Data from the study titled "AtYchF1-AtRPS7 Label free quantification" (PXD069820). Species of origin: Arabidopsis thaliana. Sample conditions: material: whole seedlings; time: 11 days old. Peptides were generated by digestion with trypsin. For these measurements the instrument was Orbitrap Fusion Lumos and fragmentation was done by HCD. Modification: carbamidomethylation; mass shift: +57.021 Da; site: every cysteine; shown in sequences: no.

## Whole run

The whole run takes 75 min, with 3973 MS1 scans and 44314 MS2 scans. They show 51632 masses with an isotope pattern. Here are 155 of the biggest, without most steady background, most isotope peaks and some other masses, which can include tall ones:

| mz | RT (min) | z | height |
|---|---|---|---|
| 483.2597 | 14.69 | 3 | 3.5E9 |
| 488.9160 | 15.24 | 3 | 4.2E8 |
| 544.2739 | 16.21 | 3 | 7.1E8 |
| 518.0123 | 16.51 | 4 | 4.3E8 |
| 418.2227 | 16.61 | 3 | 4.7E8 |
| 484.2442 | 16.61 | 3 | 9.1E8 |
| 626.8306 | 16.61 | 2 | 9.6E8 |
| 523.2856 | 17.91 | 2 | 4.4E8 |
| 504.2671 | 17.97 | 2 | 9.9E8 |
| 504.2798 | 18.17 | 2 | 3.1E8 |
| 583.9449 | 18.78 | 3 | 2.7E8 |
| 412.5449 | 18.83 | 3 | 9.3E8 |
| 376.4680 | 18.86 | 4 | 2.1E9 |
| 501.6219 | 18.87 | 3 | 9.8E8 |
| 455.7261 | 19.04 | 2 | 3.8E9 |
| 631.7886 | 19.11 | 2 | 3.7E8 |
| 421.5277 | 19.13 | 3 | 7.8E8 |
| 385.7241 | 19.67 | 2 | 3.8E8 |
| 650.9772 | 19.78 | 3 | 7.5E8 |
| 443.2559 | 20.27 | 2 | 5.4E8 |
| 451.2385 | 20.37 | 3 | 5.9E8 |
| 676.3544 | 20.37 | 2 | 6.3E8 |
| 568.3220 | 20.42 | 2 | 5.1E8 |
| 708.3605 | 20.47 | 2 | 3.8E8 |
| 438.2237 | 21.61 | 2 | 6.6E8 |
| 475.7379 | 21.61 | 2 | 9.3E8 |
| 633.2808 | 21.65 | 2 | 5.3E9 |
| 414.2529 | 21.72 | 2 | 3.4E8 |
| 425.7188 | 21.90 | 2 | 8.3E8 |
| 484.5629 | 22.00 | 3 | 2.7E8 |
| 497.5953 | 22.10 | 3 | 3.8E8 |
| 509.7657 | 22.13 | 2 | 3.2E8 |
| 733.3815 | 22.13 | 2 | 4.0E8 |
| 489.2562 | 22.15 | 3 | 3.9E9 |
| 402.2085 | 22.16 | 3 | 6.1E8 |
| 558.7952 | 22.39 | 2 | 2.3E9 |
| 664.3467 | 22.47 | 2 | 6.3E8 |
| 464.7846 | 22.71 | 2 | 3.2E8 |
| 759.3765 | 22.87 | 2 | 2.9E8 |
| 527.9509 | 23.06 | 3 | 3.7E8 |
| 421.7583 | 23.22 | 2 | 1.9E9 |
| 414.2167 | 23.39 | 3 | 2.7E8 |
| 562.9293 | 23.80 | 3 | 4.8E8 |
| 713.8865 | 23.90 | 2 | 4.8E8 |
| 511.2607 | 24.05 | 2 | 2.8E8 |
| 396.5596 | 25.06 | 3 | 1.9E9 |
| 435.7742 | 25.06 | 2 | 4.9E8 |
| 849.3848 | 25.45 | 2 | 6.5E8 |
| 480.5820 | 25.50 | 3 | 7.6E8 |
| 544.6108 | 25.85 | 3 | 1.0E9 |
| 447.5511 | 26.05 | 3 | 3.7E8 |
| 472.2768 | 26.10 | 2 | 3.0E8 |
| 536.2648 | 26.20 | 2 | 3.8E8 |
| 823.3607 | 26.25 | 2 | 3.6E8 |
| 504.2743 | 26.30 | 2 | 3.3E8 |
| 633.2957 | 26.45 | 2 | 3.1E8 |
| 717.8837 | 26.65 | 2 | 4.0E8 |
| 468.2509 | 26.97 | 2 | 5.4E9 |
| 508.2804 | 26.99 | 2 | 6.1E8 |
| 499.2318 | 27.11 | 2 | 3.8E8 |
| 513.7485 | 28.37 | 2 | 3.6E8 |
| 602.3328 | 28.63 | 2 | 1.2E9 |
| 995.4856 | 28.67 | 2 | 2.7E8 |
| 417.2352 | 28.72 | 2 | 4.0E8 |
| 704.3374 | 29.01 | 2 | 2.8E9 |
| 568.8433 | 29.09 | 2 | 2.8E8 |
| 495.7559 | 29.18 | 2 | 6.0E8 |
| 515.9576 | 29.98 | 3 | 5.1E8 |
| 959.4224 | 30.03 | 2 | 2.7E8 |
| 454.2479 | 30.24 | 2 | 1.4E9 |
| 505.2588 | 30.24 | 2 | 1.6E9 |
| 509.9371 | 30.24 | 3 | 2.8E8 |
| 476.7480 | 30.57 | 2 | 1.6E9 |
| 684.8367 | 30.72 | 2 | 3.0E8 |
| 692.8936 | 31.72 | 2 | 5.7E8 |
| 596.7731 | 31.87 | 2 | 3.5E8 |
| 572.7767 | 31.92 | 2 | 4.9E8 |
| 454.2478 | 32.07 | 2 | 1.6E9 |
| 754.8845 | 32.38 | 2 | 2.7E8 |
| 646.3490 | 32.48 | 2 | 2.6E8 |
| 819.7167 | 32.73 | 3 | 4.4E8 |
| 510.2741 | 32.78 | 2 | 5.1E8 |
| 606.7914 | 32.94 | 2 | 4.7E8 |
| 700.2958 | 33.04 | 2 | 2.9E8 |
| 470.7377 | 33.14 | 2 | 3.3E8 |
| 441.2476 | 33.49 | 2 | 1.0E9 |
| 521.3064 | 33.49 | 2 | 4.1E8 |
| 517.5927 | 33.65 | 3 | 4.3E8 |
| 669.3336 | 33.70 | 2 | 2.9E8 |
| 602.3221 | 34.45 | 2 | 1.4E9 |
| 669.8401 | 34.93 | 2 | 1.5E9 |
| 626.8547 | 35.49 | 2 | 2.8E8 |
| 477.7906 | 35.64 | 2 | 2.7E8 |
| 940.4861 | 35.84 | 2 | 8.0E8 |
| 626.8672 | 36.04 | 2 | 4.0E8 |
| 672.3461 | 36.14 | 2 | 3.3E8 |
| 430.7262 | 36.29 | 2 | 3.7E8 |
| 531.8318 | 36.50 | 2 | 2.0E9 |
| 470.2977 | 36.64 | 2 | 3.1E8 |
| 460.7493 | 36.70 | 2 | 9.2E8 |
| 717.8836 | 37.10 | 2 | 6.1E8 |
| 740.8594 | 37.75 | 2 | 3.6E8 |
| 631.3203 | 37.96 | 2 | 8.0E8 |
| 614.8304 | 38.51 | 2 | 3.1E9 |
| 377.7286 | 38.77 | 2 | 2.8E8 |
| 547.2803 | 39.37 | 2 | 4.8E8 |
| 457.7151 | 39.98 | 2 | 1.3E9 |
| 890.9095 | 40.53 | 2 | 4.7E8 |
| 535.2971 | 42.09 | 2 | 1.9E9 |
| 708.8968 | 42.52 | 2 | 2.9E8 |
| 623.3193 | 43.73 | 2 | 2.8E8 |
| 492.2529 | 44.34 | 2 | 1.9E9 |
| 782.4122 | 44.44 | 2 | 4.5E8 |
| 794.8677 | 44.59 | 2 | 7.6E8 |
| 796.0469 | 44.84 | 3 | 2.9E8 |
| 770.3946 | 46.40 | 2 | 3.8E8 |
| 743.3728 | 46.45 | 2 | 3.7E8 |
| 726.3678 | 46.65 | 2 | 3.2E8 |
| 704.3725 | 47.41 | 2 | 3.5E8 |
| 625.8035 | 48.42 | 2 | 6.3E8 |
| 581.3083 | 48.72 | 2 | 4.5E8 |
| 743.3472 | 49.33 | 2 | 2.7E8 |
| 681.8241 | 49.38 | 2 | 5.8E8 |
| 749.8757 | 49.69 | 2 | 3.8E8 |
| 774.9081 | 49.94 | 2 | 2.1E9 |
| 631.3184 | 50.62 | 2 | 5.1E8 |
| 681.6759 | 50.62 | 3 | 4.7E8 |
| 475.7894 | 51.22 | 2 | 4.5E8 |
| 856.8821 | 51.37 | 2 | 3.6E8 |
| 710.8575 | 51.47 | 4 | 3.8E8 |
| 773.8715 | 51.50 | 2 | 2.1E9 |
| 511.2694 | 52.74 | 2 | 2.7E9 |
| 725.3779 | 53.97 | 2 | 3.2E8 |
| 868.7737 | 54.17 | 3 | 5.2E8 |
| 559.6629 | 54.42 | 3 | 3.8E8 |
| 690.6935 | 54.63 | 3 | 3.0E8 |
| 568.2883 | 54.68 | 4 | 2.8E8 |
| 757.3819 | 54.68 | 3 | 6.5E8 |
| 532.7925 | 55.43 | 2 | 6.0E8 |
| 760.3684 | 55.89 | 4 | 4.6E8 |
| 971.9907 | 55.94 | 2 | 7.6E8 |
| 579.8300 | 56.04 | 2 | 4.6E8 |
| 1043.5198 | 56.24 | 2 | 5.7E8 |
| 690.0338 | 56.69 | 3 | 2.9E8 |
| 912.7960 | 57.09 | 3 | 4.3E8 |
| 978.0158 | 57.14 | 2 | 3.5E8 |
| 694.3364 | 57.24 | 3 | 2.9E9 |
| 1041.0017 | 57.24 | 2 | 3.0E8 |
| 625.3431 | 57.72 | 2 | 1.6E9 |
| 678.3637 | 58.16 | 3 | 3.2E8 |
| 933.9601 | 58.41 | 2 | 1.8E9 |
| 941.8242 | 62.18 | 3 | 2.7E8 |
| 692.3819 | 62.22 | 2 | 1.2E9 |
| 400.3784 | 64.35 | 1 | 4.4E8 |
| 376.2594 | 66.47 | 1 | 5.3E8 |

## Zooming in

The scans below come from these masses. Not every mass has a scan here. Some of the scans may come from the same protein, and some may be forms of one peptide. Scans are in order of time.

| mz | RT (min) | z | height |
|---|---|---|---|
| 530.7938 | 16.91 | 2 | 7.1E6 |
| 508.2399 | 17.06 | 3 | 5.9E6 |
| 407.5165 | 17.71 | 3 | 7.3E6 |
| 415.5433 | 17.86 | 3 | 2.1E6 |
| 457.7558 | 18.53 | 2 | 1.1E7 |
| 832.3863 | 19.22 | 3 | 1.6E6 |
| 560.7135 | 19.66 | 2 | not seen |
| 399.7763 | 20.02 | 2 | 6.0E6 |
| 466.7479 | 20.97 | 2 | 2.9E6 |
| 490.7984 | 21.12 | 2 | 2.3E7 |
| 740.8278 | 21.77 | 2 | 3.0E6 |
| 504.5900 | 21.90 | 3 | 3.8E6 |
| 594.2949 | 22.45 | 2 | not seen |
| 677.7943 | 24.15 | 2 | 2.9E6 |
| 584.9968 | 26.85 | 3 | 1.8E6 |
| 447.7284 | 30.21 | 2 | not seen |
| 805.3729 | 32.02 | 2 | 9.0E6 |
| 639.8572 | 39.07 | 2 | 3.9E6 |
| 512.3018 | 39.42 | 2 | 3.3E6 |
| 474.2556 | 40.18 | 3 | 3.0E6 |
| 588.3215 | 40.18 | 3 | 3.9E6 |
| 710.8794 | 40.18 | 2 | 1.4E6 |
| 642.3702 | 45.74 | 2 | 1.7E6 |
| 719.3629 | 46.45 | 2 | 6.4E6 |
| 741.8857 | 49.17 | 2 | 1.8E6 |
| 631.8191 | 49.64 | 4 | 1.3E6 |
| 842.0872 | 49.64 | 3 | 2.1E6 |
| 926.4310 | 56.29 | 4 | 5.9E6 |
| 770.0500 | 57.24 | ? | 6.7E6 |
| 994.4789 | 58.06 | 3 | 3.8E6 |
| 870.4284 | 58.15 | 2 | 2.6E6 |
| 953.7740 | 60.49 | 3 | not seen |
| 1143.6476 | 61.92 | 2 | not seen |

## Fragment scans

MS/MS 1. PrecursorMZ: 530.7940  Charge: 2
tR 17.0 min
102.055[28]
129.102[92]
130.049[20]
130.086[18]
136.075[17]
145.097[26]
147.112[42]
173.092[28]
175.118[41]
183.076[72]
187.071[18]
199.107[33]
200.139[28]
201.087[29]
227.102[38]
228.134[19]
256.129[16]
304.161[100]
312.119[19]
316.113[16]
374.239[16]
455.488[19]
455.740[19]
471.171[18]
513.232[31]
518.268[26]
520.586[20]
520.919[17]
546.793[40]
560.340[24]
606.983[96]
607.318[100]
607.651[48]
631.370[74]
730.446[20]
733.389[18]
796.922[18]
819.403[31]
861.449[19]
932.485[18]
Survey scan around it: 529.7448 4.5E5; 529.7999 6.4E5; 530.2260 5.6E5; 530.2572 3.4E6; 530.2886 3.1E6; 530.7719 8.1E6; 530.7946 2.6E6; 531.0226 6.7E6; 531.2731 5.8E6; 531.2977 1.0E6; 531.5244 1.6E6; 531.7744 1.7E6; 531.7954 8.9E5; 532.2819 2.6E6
Annotation:
147.112: y1
819.403: y7
932.485: y8
129.102: y1-H2O
130.086: y1-NH3
Proposed peptide: KINDLCGIK, probable or EAEVASQVVK isolated at M+1, outside chance
More than one peptide fits the precursor and some of the fragments.

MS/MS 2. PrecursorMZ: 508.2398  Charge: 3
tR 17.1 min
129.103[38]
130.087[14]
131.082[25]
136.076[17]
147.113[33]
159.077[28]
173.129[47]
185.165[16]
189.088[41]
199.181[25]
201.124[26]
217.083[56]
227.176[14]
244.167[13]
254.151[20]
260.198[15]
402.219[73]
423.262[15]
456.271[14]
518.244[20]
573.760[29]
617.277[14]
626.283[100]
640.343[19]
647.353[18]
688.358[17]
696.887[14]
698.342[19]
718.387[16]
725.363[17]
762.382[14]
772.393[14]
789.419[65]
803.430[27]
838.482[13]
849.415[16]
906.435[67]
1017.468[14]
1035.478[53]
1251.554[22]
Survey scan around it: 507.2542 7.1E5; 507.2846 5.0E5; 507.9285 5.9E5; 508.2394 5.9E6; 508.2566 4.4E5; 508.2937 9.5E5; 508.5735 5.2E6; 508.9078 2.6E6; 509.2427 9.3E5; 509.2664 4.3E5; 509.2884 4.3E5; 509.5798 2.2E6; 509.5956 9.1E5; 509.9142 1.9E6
Annotation:
147.113: y1
260.198: y2
423.262: y3
647.353: y5
762.382: y6
849.415: y7
906.435: y8
1035.478: y9
518.244: y9(2+)
1251.554: y11
626.283: y11(2+)
159.077: b2
617.277: b6
129.103: y1-H2O
130.087: y1-NH3
1017.468: y9-H2O
573.760: y10-H2O(2+)
254.151: b3-H2O
131.082: a2
244.167: a3
173.129: internal SI-CO
189.088: internal SE-CO
201.124: internal SI
217.083: internal SE
136.076: imm(Y)
Proposed peptide: ASISEEGSDSHYLK, secure

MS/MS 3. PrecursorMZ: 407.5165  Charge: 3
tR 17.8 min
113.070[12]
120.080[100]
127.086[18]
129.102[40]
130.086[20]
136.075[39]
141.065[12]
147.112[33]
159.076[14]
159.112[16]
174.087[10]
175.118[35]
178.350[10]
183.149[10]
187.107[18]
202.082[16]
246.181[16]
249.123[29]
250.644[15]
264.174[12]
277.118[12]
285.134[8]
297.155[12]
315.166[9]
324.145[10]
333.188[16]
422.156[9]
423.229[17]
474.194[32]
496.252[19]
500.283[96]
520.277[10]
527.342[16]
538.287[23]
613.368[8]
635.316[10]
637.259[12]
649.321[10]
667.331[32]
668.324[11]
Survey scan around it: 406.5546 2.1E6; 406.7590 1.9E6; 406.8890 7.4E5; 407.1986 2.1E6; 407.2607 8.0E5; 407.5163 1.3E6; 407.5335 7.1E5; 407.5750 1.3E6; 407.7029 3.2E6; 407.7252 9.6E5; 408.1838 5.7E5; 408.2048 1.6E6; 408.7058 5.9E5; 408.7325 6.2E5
Annotation:
147.112: y1
246.181: y2
277.118: b4(2+)
129.102: y1-H2O
130.086: y1-NH3
120.080: imm(F)
Proposed peptide: MHFHDCFVK, probable

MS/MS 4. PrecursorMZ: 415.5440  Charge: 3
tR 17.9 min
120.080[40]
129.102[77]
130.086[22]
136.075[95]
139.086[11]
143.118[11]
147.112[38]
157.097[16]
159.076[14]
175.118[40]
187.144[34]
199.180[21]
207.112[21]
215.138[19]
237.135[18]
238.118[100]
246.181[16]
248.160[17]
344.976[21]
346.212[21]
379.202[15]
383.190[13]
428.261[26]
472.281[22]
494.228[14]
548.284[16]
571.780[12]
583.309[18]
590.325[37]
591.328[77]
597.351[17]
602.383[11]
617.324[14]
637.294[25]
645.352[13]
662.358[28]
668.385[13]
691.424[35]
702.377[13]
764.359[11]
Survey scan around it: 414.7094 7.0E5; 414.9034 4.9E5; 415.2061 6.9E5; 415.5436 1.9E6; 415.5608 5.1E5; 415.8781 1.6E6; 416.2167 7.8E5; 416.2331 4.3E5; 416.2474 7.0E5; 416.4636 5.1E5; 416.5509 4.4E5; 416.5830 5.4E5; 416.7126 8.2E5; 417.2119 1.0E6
Annotation:
175.118: y1
597.351: y4
668.385: y5
207.112: a2
120.080: imm(F)
136.075: imm(Y)
Proposed peptide: YANNNAFFKR, probable

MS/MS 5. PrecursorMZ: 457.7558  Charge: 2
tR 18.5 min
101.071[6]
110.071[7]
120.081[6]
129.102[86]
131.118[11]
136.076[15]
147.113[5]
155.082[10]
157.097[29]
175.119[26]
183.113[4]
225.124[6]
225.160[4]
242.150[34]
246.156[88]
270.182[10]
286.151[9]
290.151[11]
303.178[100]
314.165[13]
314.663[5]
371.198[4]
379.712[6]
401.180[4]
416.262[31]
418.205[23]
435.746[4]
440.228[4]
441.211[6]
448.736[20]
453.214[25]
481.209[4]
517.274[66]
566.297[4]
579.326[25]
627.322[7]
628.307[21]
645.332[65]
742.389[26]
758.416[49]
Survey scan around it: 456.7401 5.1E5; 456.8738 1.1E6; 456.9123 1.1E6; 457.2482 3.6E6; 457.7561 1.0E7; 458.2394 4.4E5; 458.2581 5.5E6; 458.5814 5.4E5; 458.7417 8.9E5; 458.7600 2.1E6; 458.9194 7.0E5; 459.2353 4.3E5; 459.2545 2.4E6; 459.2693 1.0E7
Annotation:
175.119: y1
303.178: y2
418.205: y3
517.274: y4
645.332: y5
758.416: y6
379.712: y6(2+)
157.097: b2
270.182: b3
286.151: y2-NH3
401.180: y3-NH3
627.322: y5-H2O
628.307: y5-NH3
314.165: y5-H2O(2+)
371.198: y6-NH3(2+)
129.102: a2
242.150: internal LQ
101.071: imm(Q)
Proposed peptide: GVLQVDQR, secure

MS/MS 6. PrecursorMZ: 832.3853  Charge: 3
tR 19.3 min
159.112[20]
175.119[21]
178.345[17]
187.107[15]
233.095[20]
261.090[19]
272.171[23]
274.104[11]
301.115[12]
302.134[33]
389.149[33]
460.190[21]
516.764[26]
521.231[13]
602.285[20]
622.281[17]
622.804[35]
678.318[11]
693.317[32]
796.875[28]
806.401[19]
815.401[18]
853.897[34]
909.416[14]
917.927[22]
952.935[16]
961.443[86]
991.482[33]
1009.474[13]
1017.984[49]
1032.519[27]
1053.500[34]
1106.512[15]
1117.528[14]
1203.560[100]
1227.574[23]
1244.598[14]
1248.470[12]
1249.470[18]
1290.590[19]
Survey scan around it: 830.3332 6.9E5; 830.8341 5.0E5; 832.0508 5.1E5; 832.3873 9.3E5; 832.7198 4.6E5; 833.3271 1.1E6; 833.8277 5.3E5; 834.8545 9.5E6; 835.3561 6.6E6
Annotation:
175.119: y1
272.171: y2
1032.519: y11
516.764: y11(2+)
1244.598: y13
622.804: y13(2+)
796.875: y16(2+)
853.897: y17(2+)
917.927: y18(2+)
961.443: y19(2+)
1017.984: y20(2+)
1053.500: y21(2+)
1117.528: y22(2+)
261.090: b2
389.149: b3
460.190: b4
1227.574: y13-NH3
678.318: y14-NH3(2+)
909.416: y18-NH3(2+)
952.935: y19-NH3(2+)
1009.474: y20-NH3(2+)
233.095: a2
Proposed peptide: MEQALSQNGYQPDTSSAGSGGRPR isolated at M+1, probable

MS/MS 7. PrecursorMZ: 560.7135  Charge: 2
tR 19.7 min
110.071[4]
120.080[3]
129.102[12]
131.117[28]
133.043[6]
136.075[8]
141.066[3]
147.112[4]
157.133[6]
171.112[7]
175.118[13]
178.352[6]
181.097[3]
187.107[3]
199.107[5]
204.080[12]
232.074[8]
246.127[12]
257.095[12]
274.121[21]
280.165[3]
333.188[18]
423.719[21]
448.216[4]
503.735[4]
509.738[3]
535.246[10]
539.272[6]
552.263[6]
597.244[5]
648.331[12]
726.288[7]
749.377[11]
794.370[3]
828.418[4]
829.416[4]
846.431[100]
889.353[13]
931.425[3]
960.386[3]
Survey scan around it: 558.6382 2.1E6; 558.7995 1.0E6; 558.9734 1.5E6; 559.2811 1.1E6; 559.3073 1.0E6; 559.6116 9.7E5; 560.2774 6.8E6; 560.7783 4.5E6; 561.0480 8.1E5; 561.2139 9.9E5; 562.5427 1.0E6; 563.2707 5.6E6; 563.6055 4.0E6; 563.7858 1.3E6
Annotation:
175.118: y1
597.244: y4
726.288: y5
889.353: y6
960.386: y7
232.074: b2
133.043: a1
204.080: a2
120.080: imm(F)
136.075: imm(Y)
Proposed peptide: CAYECFDR, secure
Probable co-eluting peptide: LCPTLSDGTR [z=2] - b2 274.121, y3 333.188, y4 448.216, y5 535.246, y6 648.331, y7 749.377, y8 846.431

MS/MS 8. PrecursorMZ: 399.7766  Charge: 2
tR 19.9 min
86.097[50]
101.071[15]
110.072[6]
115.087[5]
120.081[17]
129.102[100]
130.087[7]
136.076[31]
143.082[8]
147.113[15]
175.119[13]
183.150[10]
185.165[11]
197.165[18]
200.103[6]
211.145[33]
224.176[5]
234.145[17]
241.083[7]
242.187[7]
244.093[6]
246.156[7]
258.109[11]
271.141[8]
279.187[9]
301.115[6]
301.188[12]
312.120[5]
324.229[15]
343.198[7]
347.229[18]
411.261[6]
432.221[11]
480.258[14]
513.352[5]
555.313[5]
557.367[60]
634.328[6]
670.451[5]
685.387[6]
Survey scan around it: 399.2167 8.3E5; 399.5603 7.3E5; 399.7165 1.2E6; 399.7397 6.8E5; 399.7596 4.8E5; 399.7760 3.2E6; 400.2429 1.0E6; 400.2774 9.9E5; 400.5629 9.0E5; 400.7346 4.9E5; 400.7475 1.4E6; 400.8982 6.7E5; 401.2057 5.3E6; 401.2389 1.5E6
Annotation:
147.113: y1
234.145: y2
347.229: y3
557.367: y5
279.187: y5(2+)
670.451: y6
242.187: b2
129.102: y1-H2O
130.087: y1-NH3
224.176: b2-H2O
324.229: internal IPL
411.261: internal PLIS
86.097: imm(L/I)
Proposed peptide: KIPLISK, secure

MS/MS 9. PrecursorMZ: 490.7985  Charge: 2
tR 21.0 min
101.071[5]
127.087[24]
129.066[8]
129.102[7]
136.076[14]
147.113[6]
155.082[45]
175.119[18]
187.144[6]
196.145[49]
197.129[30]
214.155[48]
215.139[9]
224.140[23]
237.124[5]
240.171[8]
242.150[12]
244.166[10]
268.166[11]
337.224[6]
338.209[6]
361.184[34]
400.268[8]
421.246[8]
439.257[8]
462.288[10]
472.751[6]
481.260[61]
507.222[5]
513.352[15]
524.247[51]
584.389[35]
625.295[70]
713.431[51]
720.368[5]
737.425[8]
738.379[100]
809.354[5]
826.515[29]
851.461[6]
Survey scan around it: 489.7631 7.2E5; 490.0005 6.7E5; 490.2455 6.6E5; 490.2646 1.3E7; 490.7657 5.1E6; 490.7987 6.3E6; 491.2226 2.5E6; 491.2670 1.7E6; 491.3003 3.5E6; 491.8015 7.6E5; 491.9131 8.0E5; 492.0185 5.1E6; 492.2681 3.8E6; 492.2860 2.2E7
Annotation:
147.113: y1
244.166: y2
400.268: y3
513.352: y4
584.389: y5
713.431: y6
826.515: y7
462.288: y8(2+)
155.082: b2
268.166: b3
737.425: b7
129.102: y1-H2O
127.087: a2
240.171: a3
Proposed peptide: GPLEALRPK, secure
Probable co-eluting peptide: QILTYGER [z=2] - y1 175.119, b2 242.150, y3 361.184, y4 524.247, y5 625.295, y6 738.379, y7 851.461

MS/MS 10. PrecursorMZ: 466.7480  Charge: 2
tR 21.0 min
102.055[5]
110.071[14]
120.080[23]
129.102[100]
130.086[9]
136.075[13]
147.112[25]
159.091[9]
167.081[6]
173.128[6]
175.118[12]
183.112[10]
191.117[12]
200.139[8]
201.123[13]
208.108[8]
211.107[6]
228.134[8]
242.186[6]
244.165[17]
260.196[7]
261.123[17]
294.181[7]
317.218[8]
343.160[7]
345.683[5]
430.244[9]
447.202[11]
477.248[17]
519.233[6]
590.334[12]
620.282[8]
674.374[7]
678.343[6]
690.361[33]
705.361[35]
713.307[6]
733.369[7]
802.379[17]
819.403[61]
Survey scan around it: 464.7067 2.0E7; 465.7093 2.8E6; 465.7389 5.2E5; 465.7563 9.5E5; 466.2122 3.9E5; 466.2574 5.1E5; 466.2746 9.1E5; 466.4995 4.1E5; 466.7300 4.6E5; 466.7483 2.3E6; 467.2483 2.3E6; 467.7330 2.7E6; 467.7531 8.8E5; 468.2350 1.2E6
Annotation:
147.112: y1
260.196: y2
317.218: y3
477.248: y4
590.334: y5
705.361: y6
819.403: y7
228.134: b2
343.160: b3
129.102: y1-H2O
130.086: y1-NH3
242.186: y2-H2O
802.379: y7-NH3
211.107: b2-NH3
200.139: a2
Proposed peptide: INDLCGIK, secure

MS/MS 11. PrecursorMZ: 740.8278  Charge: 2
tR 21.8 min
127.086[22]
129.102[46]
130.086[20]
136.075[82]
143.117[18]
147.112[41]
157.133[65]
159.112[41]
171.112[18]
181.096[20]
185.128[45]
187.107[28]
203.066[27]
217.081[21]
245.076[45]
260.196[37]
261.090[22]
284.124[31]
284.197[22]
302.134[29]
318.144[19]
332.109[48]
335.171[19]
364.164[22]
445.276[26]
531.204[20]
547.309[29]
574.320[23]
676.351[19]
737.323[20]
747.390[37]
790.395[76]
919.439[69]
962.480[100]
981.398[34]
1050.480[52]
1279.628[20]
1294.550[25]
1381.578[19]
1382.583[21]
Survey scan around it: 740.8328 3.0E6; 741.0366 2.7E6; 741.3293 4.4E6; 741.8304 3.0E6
Annotation:
147.112: y1
260.196: y2
445.276: y4
574.320: y5
790.395: y7
919.439: y8
1050.480: y9
1294.550: y11
1381.578: y12
187.107: b2
302.134: b3
129.102: y1-H2O
130.086: y1-NH3
284.124: b3-H2O
159.112: a2
332.109: internal SDE
1382.583: y12+i
Proposed peptide: VSDEMESEENAIK, secure

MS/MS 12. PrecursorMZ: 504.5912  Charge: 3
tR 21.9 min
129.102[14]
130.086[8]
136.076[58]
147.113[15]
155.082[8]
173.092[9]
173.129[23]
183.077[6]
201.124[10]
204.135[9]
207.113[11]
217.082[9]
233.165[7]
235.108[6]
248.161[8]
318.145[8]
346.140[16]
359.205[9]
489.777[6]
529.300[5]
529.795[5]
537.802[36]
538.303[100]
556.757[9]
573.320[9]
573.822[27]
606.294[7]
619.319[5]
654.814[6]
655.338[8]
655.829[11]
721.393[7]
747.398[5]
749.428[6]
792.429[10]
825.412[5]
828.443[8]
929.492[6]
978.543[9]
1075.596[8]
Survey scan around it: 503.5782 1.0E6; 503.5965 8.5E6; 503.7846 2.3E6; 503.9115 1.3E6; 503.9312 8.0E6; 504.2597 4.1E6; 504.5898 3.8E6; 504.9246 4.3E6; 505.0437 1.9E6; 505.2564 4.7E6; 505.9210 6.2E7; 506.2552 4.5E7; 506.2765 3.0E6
Annotation:
147.113: y1
556.757: y9(2+)
606.294: y10(2+)
655.829: y11(2+)
201.124: b2
129.102: y1-H2O
130.086: y1-NH3
173.129: a2
Proposed peptide: SLVVCQDKFEASK isolated at M+1, favoured

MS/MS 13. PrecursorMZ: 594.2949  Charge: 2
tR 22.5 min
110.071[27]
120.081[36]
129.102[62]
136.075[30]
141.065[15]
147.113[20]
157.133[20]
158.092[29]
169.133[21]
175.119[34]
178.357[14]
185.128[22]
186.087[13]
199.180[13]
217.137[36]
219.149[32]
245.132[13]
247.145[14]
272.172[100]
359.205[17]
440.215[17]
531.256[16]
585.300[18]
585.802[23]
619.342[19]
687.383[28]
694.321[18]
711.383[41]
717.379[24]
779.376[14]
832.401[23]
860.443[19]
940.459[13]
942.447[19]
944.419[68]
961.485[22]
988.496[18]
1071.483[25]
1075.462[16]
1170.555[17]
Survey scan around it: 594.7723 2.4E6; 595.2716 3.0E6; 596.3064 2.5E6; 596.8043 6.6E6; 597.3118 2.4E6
Annotation:
175.119: y1
717.379: y6
832.401: y7
988.496: y9
158.092: y1-NH3
585.300: prec-H2O(2+)
585.802: prec-H2O(2+)+i
Proposed peptide: QAGVDSPNMLR, probable

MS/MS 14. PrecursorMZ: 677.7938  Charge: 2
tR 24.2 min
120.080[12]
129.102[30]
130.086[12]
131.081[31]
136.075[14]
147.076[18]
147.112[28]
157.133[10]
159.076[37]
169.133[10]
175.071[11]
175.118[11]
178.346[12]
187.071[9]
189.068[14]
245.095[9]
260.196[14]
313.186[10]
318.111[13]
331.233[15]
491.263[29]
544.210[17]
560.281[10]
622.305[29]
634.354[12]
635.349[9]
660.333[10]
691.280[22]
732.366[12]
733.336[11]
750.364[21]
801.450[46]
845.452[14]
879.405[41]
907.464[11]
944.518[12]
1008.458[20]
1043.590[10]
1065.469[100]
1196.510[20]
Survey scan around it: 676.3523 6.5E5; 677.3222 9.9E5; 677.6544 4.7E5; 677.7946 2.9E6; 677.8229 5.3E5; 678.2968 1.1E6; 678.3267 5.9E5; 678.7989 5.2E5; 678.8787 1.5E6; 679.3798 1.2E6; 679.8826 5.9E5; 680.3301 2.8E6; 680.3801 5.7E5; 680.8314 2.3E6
Annotation:
147.112: y1
260.196: y2
331.233: y3
491.263: y4
622.305: y5
750.364: y6
879.405: y7
1065.469: y9
1196.510: y10
159.076: b2
129.102: y1-H2O
130.086: y1-NH3
733.336: y6-NH3
131.081: a2
187.071: internal GE
189.068: internal MG
318.111: internal MGE
Proposed peptide: SAMGEEQMCALK, secure

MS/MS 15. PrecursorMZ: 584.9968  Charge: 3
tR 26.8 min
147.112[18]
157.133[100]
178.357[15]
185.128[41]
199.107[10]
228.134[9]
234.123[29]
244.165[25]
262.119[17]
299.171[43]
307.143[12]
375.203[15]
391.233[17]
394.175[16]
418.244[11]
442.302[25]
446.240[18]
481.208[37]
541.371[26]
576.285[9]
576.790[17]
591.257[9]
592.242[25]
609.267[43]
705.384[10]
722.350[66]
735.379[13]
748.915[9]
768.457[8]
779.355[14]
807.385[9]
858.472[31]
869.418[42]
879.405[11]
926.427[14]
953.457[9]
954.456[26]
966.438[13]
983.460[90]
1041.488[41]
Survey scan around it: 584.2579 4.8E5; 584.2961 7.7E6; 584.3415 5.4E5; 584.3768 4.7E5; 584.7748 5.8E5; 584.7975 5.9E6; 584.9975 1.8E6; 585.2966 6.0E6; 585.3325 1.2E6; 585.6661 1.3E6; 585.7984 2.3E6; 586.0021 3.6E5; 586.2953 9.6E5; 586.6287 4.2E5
Annotation:
147.112: y1
Proposed peptide: SAVSHSIIWSRPLTAK, uncertain
Probable co-eluting peptide: ALNFIQSSCK [z=2] - b2 185.128, b3 299.171, y2 307.143, y3 394.175, b4 446.240, y4 481.208, y5 609.267, y6 722.350, y7 869.418, y8 983.460

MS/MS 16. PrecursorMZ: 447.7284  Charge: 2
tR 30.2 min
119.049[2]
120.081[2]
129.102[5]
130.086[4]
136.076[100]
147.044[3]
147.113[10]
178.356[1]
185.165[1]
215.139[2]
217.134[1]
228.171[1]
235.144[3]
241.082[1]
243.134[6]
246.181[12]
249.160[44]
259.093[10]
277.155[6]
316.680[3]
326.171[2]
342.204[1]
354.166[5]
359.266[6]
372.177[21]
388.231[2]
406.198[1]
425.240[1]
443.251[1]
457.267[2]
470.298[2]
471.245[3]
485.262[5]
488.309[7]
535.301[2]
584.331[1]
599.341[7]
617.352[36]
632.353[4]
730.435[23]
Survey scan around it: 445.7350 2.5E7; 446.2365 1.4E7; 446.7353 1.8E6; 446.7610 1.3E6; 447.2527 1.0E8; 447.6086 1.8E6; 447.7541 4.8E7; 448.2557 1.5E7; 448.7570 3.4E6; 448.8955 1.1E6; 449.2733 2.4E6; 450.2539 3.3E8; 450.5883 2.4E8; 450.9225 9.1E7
Annotation:
147.113: y1
246.181: y2
359.266: y3
488.309: y4
617.352: y5
129.102: y1-H2O
130.086: y1-NH3
228.171: y2-H2O
470.298: y4-H2O
599.341: y5-H2O
215.139: internal EL-CO
241.082: internal EE-H2O
243.134: internal EL
259.093: internal EE
342.204: internal ELV
354.166: internal EEL-H2O
372.177: internal EEL
471.245: internal EELV
136.076: imm(Y)
Proposed peptide: YNEELVK, probable

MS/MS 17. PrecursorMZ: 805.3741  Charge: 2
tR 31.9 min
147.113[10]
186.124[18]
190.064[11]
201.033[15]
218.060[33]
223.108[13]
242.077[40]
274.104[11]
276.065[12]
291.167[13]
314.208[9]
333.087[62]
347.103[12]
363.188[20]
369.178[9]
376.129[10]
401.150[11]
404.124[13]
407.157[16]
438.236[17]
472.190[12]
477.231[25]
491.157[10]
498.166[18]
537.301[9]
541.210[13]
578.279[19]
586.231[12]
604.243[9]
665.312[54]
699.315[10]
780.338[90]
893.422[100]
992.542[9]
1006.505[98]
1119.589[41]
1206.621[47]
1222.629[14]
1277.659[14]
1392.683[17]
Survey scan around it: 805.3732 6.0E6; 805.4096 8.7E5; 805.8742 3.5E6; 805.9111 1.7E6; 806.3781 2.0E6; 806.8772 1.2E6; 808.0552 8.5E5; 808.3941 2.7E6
Annotation:
147.113: y1
363.188: y3
477.231: y4
578.279: y5
665.312: y6
780.338: y7
893.422: y8
1006.505: y9
1119.589: y10
1206.621: y11
1277.659: y12
1392.683: y13
218.060: b2
333.087: b3
404.124: b4
491.157: b5
604.243: b6
586.231: b6-H2O
699.315: b7-H2O
190.064: a2
376.129: a4
274.104: internal DAS
276.065: internal CD
314.208: internal SLL
347.103: internal CDA
Proposed peptide: GCDASLLIDSTNSEK, secure
Probable co-eluting peptide: DSGKTEAAAEIVFSGK [z=2] - y3 291.167, y4 438.236, y5 537.301, y10 992.542, y12 1222.629

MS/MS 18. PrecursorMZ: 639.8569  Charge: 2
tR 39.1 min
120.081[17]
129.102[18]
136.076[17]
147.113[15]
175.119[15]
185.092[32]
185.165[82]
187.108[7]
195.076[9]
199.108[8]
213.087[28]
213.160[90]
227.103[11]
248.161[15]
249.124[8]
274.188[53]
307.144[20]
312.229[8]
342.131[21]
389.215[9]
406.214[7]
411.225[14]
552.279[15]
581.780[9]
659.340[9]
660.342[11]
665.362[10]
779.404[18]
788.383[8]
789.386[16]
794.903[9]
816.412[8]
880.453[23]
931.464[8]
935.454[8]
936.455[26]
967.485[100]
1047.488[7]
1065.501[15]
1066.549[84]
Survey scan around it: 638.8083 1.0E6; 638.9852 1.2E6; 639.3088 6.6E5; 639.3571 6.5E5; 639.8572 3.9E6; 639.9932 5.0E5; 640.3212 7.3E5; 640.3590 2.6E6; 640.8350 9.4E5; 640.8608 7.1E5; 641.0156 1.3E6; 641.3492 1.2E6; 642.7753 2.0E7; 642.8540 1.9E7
Annotation:
175.119: y1
274.188: y2
389.215: y3
552.279: y4
665.362: y5
779.404: y6
880.453: y7
967.485: y8
1066.549: y9
213.160: b2
312.229: b3
185.165: a2
187.108: internal VS
136.076: imm(Y)
Proposed peptide: VLVSTNLYDVR, secure

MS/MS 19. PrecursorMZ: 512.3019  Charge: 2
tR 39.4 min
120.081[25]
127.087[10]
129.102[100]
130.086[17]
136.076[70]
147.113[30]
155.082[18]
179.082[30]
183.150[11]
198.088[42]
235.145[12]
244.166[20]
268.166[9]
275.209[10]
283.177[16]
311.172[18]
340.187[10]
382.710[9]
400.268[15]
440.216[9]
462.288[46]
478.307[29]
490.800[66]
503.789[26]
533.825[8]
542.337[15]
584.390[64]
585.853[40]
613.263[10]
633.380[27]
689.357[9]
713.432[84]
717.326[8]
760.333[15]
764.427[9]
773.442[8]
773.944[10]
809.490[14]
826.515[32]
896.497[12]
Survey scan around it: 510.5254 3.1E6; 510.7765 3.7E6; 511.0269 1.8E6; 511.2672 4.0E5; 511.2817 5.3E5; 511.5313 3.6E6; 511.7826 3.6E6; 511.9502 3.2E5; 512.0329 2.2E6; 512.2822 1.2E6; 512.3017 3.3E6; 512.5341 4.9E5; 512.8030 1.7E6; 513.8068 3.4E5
Against scan 9, this peptide measures about 43.01 Da heavier. The peaks in common include scan 9's y1, y2, y3, y5, y6, y7 and y8(2+). Shifted by that mass: that scan's b2 to 198.088, b3 to 311.172.
Annotation:
147.113: y1
244.166: y2
400.268: y3
584.390: y5
713.432: y6
826.515: y7
462.288: y8(2+)
198.088: b2
311.172: b3
440.216: b4
129.102: y1-H2O
130.086: y1-NH3
809.490: y7-NH3
283.177: a3
503.789: prec-NH3(2+)
340.187: internal PLE
Proposed peptide: [Carbamyl]-GPLEALRPK, probable

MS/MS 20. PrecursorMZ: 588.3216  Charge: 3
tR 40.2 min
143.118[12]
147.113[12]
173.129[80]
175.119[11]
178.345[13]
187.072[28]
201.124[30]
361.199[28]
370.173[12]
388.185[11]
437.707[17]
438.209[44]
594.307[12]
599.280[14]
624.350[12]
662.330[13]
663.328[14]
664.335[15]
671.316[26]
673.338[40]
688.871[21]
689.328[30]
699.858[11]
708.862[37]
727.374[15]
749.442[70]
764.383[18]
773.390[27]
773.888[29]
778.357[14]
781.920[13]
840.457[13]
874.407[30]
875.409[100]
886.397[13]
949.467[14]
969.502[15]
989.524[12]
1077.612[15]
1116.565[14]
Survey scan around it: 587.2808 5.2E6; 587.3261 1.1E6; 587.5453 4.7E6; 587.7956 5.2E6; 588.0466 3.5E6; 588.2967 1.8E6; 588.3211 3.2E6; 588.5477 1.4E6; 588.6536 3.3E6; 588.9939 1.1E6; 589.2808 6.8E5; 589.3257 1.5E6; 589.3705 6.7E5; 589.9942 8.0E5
Annotation:
175.119: y1
749.442: y6
1077.612: y9
781.920: y13(2+)
201.124: b2
173.129: a2
Proposed peptide: SIEENLNTLPHIVQR, probable
Probable co-eluting peptide: QTSAPFGLEAGTAFELKEEGHK [z=4] - y1 147.113, b4 388.185, y5 599.280, b7 689.328, y6 727.374, y7 840.457, y8 969.502, y9 1116.565

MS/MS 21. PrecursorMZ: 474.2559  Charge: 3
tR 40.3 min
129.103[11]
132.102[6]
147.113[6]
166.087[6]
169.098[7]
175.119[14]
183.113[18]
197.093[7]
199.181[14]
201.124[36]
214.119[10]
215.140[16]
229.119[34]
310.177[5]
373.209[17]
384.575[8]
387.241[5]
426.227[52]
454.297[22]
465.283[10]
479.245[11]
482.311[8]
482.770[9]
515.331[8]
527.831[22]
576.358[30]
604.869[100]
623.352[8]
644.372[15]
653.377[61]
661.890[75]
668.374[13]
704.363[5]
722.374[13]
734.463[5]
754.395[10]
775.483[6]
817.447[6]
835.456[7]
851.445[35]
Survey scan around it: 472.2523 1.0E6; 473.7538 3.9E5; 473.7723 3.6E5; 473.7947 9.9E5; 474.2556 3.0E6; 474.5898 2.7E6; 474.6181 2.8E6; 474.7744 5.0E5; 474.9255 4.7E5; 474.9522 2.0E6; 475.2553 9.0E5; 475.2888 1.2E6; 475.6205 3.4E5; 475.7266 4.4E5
Annotation:
147.113: y1
373.209: y3
623.352: y5
754.395: y6
851.445: y7
426.227: y7(2+)
482.770: y8(2+)
229.119: b2
129.103: y1-H2O
310.177: b3-H2O
201.124: a2
479.245: internal PMLH
Proposed peptide: EVVELPMLHPEK, secure

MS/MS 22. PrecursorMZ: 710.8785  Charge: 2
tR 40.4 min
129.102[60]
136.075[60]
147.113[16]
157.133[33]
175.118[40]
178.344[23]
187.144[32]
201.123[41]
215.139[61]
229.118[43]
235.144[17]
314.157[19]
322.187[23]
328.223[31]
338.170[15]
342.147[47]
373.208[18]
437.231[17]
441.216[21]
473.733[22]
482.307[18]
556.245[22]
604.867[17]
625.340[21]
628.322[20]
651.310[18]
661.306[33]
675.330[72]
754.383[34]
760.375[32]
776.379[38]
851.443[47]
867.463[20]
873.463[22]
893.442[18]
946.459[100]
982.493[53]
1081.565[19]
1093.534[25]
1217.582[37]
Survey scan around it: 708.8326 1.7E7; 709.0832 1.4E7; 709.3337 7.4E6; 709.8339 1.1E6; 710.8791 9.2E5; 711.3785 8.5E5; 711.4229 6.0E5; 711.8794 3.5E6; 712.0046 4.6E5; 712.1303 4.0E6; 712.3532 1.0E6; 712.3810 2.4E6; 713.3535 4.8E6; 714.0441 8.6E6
Same neutral mass as scan 21, at another charge and at about the same time. Shared peaks include scan 21's b2, y1, y3, y6 and y7.
Annotation:
147.113: y1
373.208: y3
754.383: y6
851.443: y7
229.118: b2
129.102: y1-H2O
201.123: a2
Proposed peptide: EVVELPMLHPEK, probable

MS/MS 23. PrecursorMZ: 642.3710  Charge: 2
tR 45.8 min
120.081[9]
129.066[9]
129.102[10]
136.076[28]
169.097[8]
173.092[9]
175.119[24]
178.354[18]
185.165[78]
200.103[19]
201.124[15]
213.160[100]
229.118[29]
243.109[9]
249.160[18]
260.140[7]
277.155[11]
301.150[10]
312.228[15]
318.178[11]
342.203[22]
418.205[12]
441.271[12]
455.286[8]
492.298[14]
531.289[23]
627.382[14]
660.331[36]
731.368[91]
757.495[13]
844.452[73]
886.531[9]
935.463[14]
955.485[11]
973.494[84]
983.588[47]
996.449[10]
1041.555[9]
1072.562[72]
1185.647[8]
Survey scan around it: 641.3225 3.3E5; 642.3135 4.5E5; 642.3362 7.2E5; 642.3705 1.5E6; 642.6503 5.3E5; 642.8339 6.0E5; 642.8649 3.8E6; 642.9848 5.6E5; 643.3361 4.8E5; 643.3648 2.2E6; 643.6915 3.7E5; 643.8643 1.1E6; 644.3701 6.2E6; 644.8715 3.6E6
Annotation:
175.119: y1
757.495: y7
886.531: y8
983.588: y9
492.298: y9(2+)
129.066: b2
200.103: b3
301.150: b4
Proposed peptide: GAATPEALSVVLR, probable
Probable co-eluting peptide: VLVELAELQDR [z=2] - b2 213.160, b3 312.228, y3 418.205, b4 441.271, y4 531.289, y5 660.331, y6 731.368, y7 844.452, y8 973.494, y9 1072.562, y10 1185.647

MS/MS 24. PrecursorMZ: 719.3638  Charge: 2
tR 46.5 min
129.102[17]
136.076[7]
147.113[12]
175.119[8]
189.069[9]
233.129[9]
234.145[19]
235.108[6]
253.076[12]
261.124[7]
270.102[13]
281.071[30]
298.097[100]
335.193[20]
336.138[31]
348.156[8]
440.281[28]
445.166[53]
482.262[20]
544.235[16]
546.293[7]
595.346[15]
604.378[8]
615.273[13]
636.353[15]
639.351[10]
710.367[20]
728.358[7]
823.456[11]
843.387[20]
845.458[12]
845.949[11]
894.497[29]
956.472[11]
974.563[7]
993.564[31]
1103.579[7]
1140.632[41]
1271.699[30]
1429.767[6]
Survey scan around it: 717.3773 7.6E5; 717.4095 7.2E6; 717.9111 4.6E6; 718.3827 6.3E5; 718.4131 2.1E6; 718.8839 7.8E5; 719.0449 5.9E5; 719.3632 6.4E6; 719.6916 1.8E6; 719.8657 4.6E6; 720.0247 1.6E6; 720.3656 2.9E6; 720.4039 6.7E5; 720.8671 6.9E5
Annotation:
147.113: y1
234.145: y2
335.193: y3
482.262: y4
595.346: y5
710.367: y6
823.456: y7
894.497: y8
993.564: y9
1140.632: y10
639.351: y11(2+)
298.097: b2
445.166: b3
544.235: b4
615.273: b5
728.358: b6
843.387: b7
956.472: b8
129.102: y1-H2O
270.102: a2
Proposed peptide: CHFVAIDIFTSK, secure

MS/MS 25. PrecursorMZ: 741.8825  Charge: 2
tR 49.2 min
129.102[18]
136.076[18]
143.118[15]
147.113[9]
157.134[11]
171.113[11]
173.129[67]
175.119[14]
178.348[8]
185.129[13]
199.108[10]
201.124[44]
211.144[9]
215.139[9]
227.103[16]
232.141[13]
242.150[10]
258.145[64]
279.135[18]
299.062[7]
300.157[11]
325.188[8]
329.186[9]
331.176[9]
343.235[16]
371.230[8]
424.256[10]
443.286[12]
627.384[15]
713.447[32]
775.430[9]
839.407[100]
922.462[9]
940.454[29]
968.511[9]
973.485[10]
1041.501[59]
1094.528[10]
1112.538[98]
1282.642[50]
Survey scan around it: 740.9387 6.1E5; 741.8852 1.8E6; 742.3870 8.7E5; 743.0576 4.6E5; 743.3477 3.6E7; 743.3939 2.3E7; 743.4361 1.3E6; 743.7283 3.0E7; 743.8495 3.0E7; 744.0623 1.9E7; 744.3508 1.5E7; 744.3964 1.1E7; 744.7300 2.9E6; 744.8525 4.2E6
Annotation:
175.119: y1
232.141: y2
839.407: y7
940.454: y8
1041.501: y9
1112.538: y10
1282.642: y12
201.124: b2
258.145: b3
371.230: b4
1094.528: y10-H2O
424.256: b5-H2O
173.129: a2
343.235: a4
143.118: internal GI-CO
157.134: internal IA-CO
171.113: internal GI
185.129: internal IA
199.108: internal TP
242.150: internal GIA
300.157: internal TTP
Proposed peptide: TVGIATTPFSFEGR, secure

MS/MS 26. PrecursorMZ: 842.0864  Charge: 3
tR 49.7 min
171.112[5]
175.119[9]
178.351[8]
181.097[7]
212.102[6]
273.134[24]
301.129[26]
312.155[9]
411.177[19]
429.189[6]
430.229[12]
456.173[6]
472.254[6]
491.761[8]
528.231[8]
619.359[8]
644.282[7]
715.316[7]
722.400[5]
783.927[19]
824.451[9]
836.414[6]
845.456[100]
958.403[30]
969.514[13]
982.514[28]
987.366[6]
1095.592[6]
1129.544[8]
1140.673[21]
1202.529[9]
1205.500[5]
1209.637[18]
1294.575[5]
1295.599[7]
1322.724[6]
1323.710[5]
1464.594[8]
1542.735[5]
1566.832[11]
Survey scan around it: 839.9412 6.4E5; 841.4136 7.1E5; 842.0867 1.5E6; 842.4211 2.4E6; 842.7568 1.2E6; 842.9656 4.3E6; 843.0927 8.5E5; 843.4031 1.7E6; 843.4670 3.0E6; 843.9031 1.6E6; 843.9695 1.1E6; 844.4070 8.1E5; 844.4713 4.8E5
Annotation:
175.119: y1
619.359: y5
845.456: y7
982.514: y8
491.761: y8(2+)
1095.592: y9
1209.637: y10
1322.724: y11
783.927: y13(2+)
301.129: b2
429.189: b3
644.282: b5
715.316: b6
958.403: b8
528.231: b9(2+)
1202.529: b10
1542.735: b13
411.177: b3-H2O
273.134: a2
836.414: prec-NH3(3+)
472.254: internal PFLN
722.400: internal PFLNLH
Proposed peptide: HYQSQAQDPFLNLHPEISMLR, secure

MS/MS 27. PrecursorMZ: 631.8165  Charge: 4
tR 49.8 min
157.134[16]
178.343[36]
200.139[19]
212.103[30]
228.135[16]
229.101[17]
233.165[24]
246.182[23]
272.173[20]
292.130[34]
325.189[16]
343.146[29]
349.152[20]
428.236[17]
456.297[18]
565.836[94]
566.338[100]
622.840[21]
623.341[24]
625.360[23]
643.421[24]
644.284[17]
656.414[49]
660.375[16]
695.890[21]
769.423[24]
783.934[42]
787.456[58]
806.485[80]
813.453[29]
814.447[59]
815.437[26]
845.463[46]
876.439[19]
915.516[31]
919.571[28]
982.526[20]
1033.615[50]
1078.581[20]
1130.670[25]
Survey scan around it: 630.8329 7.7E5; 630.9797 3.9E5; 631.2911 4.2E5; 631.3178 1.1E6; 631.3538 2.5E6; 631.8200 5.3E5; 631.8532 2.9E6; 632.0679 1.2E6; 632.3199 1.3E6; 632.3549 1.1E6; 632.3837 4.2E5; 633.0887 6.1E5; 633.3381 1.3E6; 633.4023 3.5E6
Same neutral mass as scan 26, in a different charge state and at about the same time. Recurring here: that scan's b5, y7, y8 and y13(2+).
Annotation:
845.463: y7
982.526: y8
783.934: y13(2+)
644.284: b5
1078.581: y9-NH3
349.152: b6-H2O(2+)
Proposed peptide: HYQSQAQDPFLNLHPEISMLR, uncertain

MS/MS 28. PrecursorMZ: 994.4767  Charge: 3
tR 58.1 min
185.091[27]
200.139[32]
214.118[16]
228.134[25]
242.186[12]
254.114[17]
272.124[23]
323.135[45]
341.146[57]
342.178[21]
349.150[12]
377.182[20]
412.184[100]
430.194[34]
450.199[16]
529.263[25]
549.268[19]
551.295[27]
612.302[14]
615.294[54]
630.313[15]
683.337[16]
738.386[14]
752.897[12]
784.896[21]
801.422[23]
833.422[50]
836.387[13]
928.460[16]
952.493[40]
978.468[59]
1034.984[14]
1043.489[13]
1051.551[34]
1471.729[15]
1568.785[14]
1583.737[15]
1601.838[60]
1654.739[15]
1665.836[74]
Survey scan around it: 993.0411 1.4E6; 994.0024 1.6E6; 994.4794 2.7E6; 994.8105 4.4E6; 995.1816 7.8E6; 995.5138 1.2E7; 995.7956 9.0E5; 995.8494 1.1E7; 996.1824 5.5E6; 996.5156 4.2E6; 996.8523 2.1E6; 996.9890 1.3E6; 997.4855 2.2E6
Annotation:
836.387: y7
1654.739: y15
1034.984: y19(2+)
228.134: b2
342.178: b3
1583.737: b15-NH3
200.139: a2
Proposed peptide: NINVNVVCPGFIASDMTAELGEDMEKK, uncertain

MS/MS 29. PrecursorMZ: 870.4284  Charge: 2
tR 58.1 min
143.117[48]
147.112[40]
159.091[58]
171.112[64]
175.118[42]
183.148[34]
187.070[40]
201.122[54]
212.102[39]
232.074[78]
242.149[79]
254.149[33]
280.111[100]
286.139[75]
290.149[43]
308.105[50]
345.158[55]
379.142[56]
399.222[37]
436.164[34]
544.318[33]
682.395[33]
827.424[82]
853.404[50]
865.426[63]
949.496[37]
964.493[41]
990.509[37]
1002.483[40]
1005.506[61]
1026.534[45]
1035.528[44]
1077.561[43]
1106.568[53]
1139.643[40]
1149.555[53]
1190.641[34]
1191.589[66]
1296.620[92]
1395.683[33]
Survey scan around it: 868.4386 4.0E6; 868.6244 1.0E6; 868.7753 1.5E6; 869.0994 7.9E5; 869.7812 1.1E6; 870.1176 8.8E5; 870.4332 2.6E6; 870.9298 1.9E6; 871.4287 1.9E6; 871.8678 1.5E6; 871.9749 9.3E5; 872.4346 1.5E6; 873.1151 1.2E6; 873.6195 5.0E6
Annotation:
175.118: y1
544.318: y6
1002.483: y10
1149.555: y11
1296.620: y12
1395.683: y13
232.074: b2
345.158: b3
242.149: internal AIG
286.139: internal VDA
399.222: internal VDAI
Proposed peptide: ACIVFFDEVDAIGGAR, secure

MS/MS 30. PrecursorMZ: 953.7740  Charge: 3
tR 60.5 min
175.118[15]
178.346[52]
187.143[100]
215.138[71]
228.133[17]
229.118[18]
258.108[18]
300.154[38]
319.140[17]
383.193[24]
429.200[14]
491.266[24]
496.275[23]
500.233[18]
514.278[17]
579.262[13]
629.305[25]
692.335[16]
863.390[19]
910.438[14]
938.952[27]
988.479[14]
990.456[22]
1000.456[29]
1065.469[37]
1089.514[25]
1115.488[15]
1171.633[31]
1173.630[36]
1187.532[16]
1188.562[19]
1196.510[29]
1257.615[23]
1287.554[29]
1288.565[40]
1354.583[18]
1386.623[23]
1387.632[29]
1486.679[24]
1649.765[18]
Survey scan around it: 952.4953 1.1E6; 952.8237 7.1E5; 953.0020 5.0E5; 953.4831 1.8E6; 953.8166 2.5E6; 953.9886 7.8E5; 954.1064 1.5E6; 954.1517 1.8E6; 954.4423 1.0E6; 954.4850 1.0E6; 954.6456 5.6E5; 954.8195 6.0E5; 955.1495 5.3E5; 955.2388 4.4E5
Relative to scan 14, the neutral mass is about 1504.73 Da heavier. Recurring here: that scan's y4, y9 and y10.
Annotation:
491.266: y4
1065.469: y9
1196.510: y10
1354.583: y12
319.140: b3
990.456: b9
1089.514: b10
1257.615: b12-H2O
629.305: b12-H2O(2+)
Proposed peptide: NGFEEGKDIVVSVMSAMGEEQMCALK, probable
Probable co-eluting peptide: TILDAIEQVGGIYVVTADHGNAEDMVK [z=3] - b2 215.138, y8 863.390, y9 1000.456, y12 1287.554, y13 1386.623

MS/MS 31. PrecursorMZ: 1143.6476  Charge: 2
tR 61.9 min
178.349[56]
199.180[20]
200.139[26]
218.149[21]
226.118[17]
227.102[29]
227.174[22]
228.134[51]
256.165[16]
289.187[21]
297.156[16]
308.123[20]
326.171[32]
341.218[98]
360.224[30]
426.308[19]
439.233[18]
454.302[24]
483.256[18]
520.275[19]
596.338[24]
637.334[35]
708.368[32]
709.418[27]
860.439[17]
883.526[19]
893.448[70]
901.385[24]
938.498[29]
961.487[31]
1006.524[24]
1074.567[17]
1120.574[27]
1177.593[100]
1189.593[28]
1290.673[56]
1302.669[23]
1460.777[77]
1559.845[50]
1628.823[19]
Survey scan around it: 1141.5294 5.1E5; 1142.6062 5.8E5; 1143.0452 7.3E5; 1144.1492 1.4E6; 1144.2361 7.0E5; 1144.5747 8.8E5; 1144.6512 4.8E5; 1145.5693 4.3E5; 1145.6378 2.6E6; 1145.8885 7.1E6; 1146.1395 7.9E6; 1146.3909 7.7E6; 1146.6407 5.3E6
Annotation:
218.149: y2
289.187: y3
360.224: y4
637.334: y6
708.368: y7
893.448: y9
1006.524: y10
1120.574: y11
1177.593: y12
1290.673: y13
1460.777: y15
1559.845: y16
227.174: b2
341.218: b3
454.302: b4
883.526: b9
200.139: y2-H2O
709.418: b7-H2O
199.180: a2
426.308: a4
228.134: internal IN
256.165: internal VVG
Proposed peptide: IINISSVVGLIGNIGQANYAAAK, secure

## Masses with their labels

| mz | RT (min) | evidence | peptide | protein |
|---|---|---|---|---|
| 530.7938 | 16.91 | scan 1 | KINDLCGIK | RPT1A (or a close relative) |
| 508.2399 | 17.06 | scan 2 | ASISEEGSDSHYLK | At4g14930 (Q8LAM2) |
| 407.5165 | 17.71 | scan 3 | MHFHDCFVK | PER57 |
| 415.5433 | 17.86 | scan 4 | YANNNAFFKR | PER57 |
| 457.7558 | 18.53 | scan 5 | GVLQVDQR | PER57 |
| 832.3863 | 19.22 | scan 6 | MEQALSQNGYQPDTSSAGSGGRPR isolated at M+1 | Ubiquitin-like domain-containing protein (Q9FH07) |
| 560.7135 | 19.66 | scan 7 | CAYECFDR | Expressed protein (Q8RV68) |
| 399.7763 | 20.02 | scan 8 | KIPLISK | hypothetical protein (A0A7G2E7P8) |
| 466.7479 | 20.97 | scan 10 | INDLCGIK | RPT1A (or a close relative) |
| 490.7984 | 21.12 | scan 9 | GPLEALRPK | hypothetical protein (A0A7G2E7P8) |
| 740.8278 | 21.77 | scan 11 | VSDEMESEENAIK | hypothetical protein (A0A7G2E7P8) |
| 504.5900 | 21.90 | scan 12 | SLVVCQDKFEASK isolated at M+1 (uncertain) | Expressed protein (Q8RV68), if the peptide is right |
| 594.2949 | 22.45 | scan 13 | QAGVDSPNMLR | Ubiquitin-like domain-containing protein (Q9FH07) |
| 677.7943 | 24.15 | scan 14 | SAMGEEQMCALK | ELF5A-3 |
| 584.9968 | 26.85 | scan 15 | SAVSHSIIWSRPLTAK (uncertain) | At4g14930 (Q8LAM2), if the peptide is right |
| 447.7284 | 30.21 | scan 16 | YNEELVK | - |
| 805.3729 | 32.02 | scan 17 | GCDASLLIDSTNSEK | PER57 |
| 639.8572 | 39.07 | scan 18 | VLVSTNLYDVR | At4g14930 (Q8LAM2) |
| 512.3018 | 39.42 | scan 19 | [Carbamyl]-GPLEALRPK | hypothetical protein (A0A7G2E7P8) |
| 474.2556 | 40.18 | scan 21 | EVVELPMLHPEK | RPT1A (or a close relative) |
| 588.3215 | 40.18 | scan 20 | SIEENLNTLPHIVQR | Expressed protein (Q8RV68) |
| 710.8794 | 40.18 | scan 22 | EVVELPMLHPEK | RPT1A (or a close relative) |
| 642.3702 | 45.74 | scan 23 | GAATPEALSVVLR | Ubiquitin-like domain-containing protein (Q9FH07) |
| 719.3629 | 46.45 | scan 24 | CHFVAIDIFTSK | ELF5A-3 (or a close relative) |
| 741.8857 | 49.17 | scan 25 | TVGIATTPFSFEGR | FTSZ2-1 |
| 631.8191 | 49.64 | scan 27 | HYQSQAQDPFLNLHPEISMLR (uncertain) | FTSZ2-1, if the peptide is right |
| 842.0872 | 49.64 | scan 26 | HYQSQAQDPFLNLHPEISMLR | FTSZ2-1 |
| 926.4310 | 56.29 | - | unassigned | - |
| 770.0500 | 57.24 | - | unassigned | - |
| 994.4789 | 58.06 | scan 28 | NINVNVVCPGFIASDMTAELGEDMEKK (uncertain) | At1g24360, if the peptide is right |
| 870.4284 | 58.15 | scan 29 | ACIVFFDEVDAIGGAR | RPT1A |
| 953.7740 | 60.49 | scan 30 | NGFEEGKDIVVSVMSAMGEEQMCALK | ELF5A-3 |
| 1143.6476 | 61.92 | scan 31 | IINISSVVGLIGNIGQANYAAAK | At1g24360 |

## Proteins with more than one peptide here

- Scans 1, 10, 21, 22 and 29: 4 peptides of 26S proteasome regulatory subunit 7 homolog A (RPT1A, Q9SSB5). These scans cover residues 51-59, 182-193 and 262-277 of its 426 residues. 3 of the peptides could also come from a close relative.
- Scans 2 and 18: 2 peptides of At4g14930 (DL3505W, Q8LAM2). These scans cover residues 35-45 and 262-275 of its 315 residues. Scan 15 may belong here too.
- Scans 3, 4, 5 and 17: 4 peptides of Peroxidase 57 (PER57, Q43729). These scans cover residues 61-84, 253-260 and 274-283 of its 313 residues.
- Scans 6, 13 and 23: 3 peptides of Ubiquitin-like domain-containing protein (Q9FH07). These scans cover residues 287-310, 319-331 and 745-755 of its 902 residues.
- Scans 7 and 20: 2 peptides of Expressed protein (At2g31725, Q8RV68). These scans cover residues 49-56 and 126-140 of its 149 residues. Scan 12 may belong here too.
- Scans 8, 9, 11 and 19: 3 peptides of hypothetical protein (AT9943_LOCUS5059, A0A7G2E7P8). These scans cover residues 531-543, 553-559 and 583-591 of its 649 residues.
- Scans 14, 24 and 30: 3 peptides of Eukaryotic translation initiation factor 5A-3 (ELF5A-3, Q9C505). These scans cover residues 57-68 and 128-153 of its 158 residues. 1 of the peptides could also come from a close relative.
- Scans 25 and 26: 2 peptides of Cell division protein FtsZ homolog 2-1, chloroplastic (FTSZ2-1, O82533). These scans cover residues 64-84 and 237-250 of its 478 residues. Scan 27 may belong here too.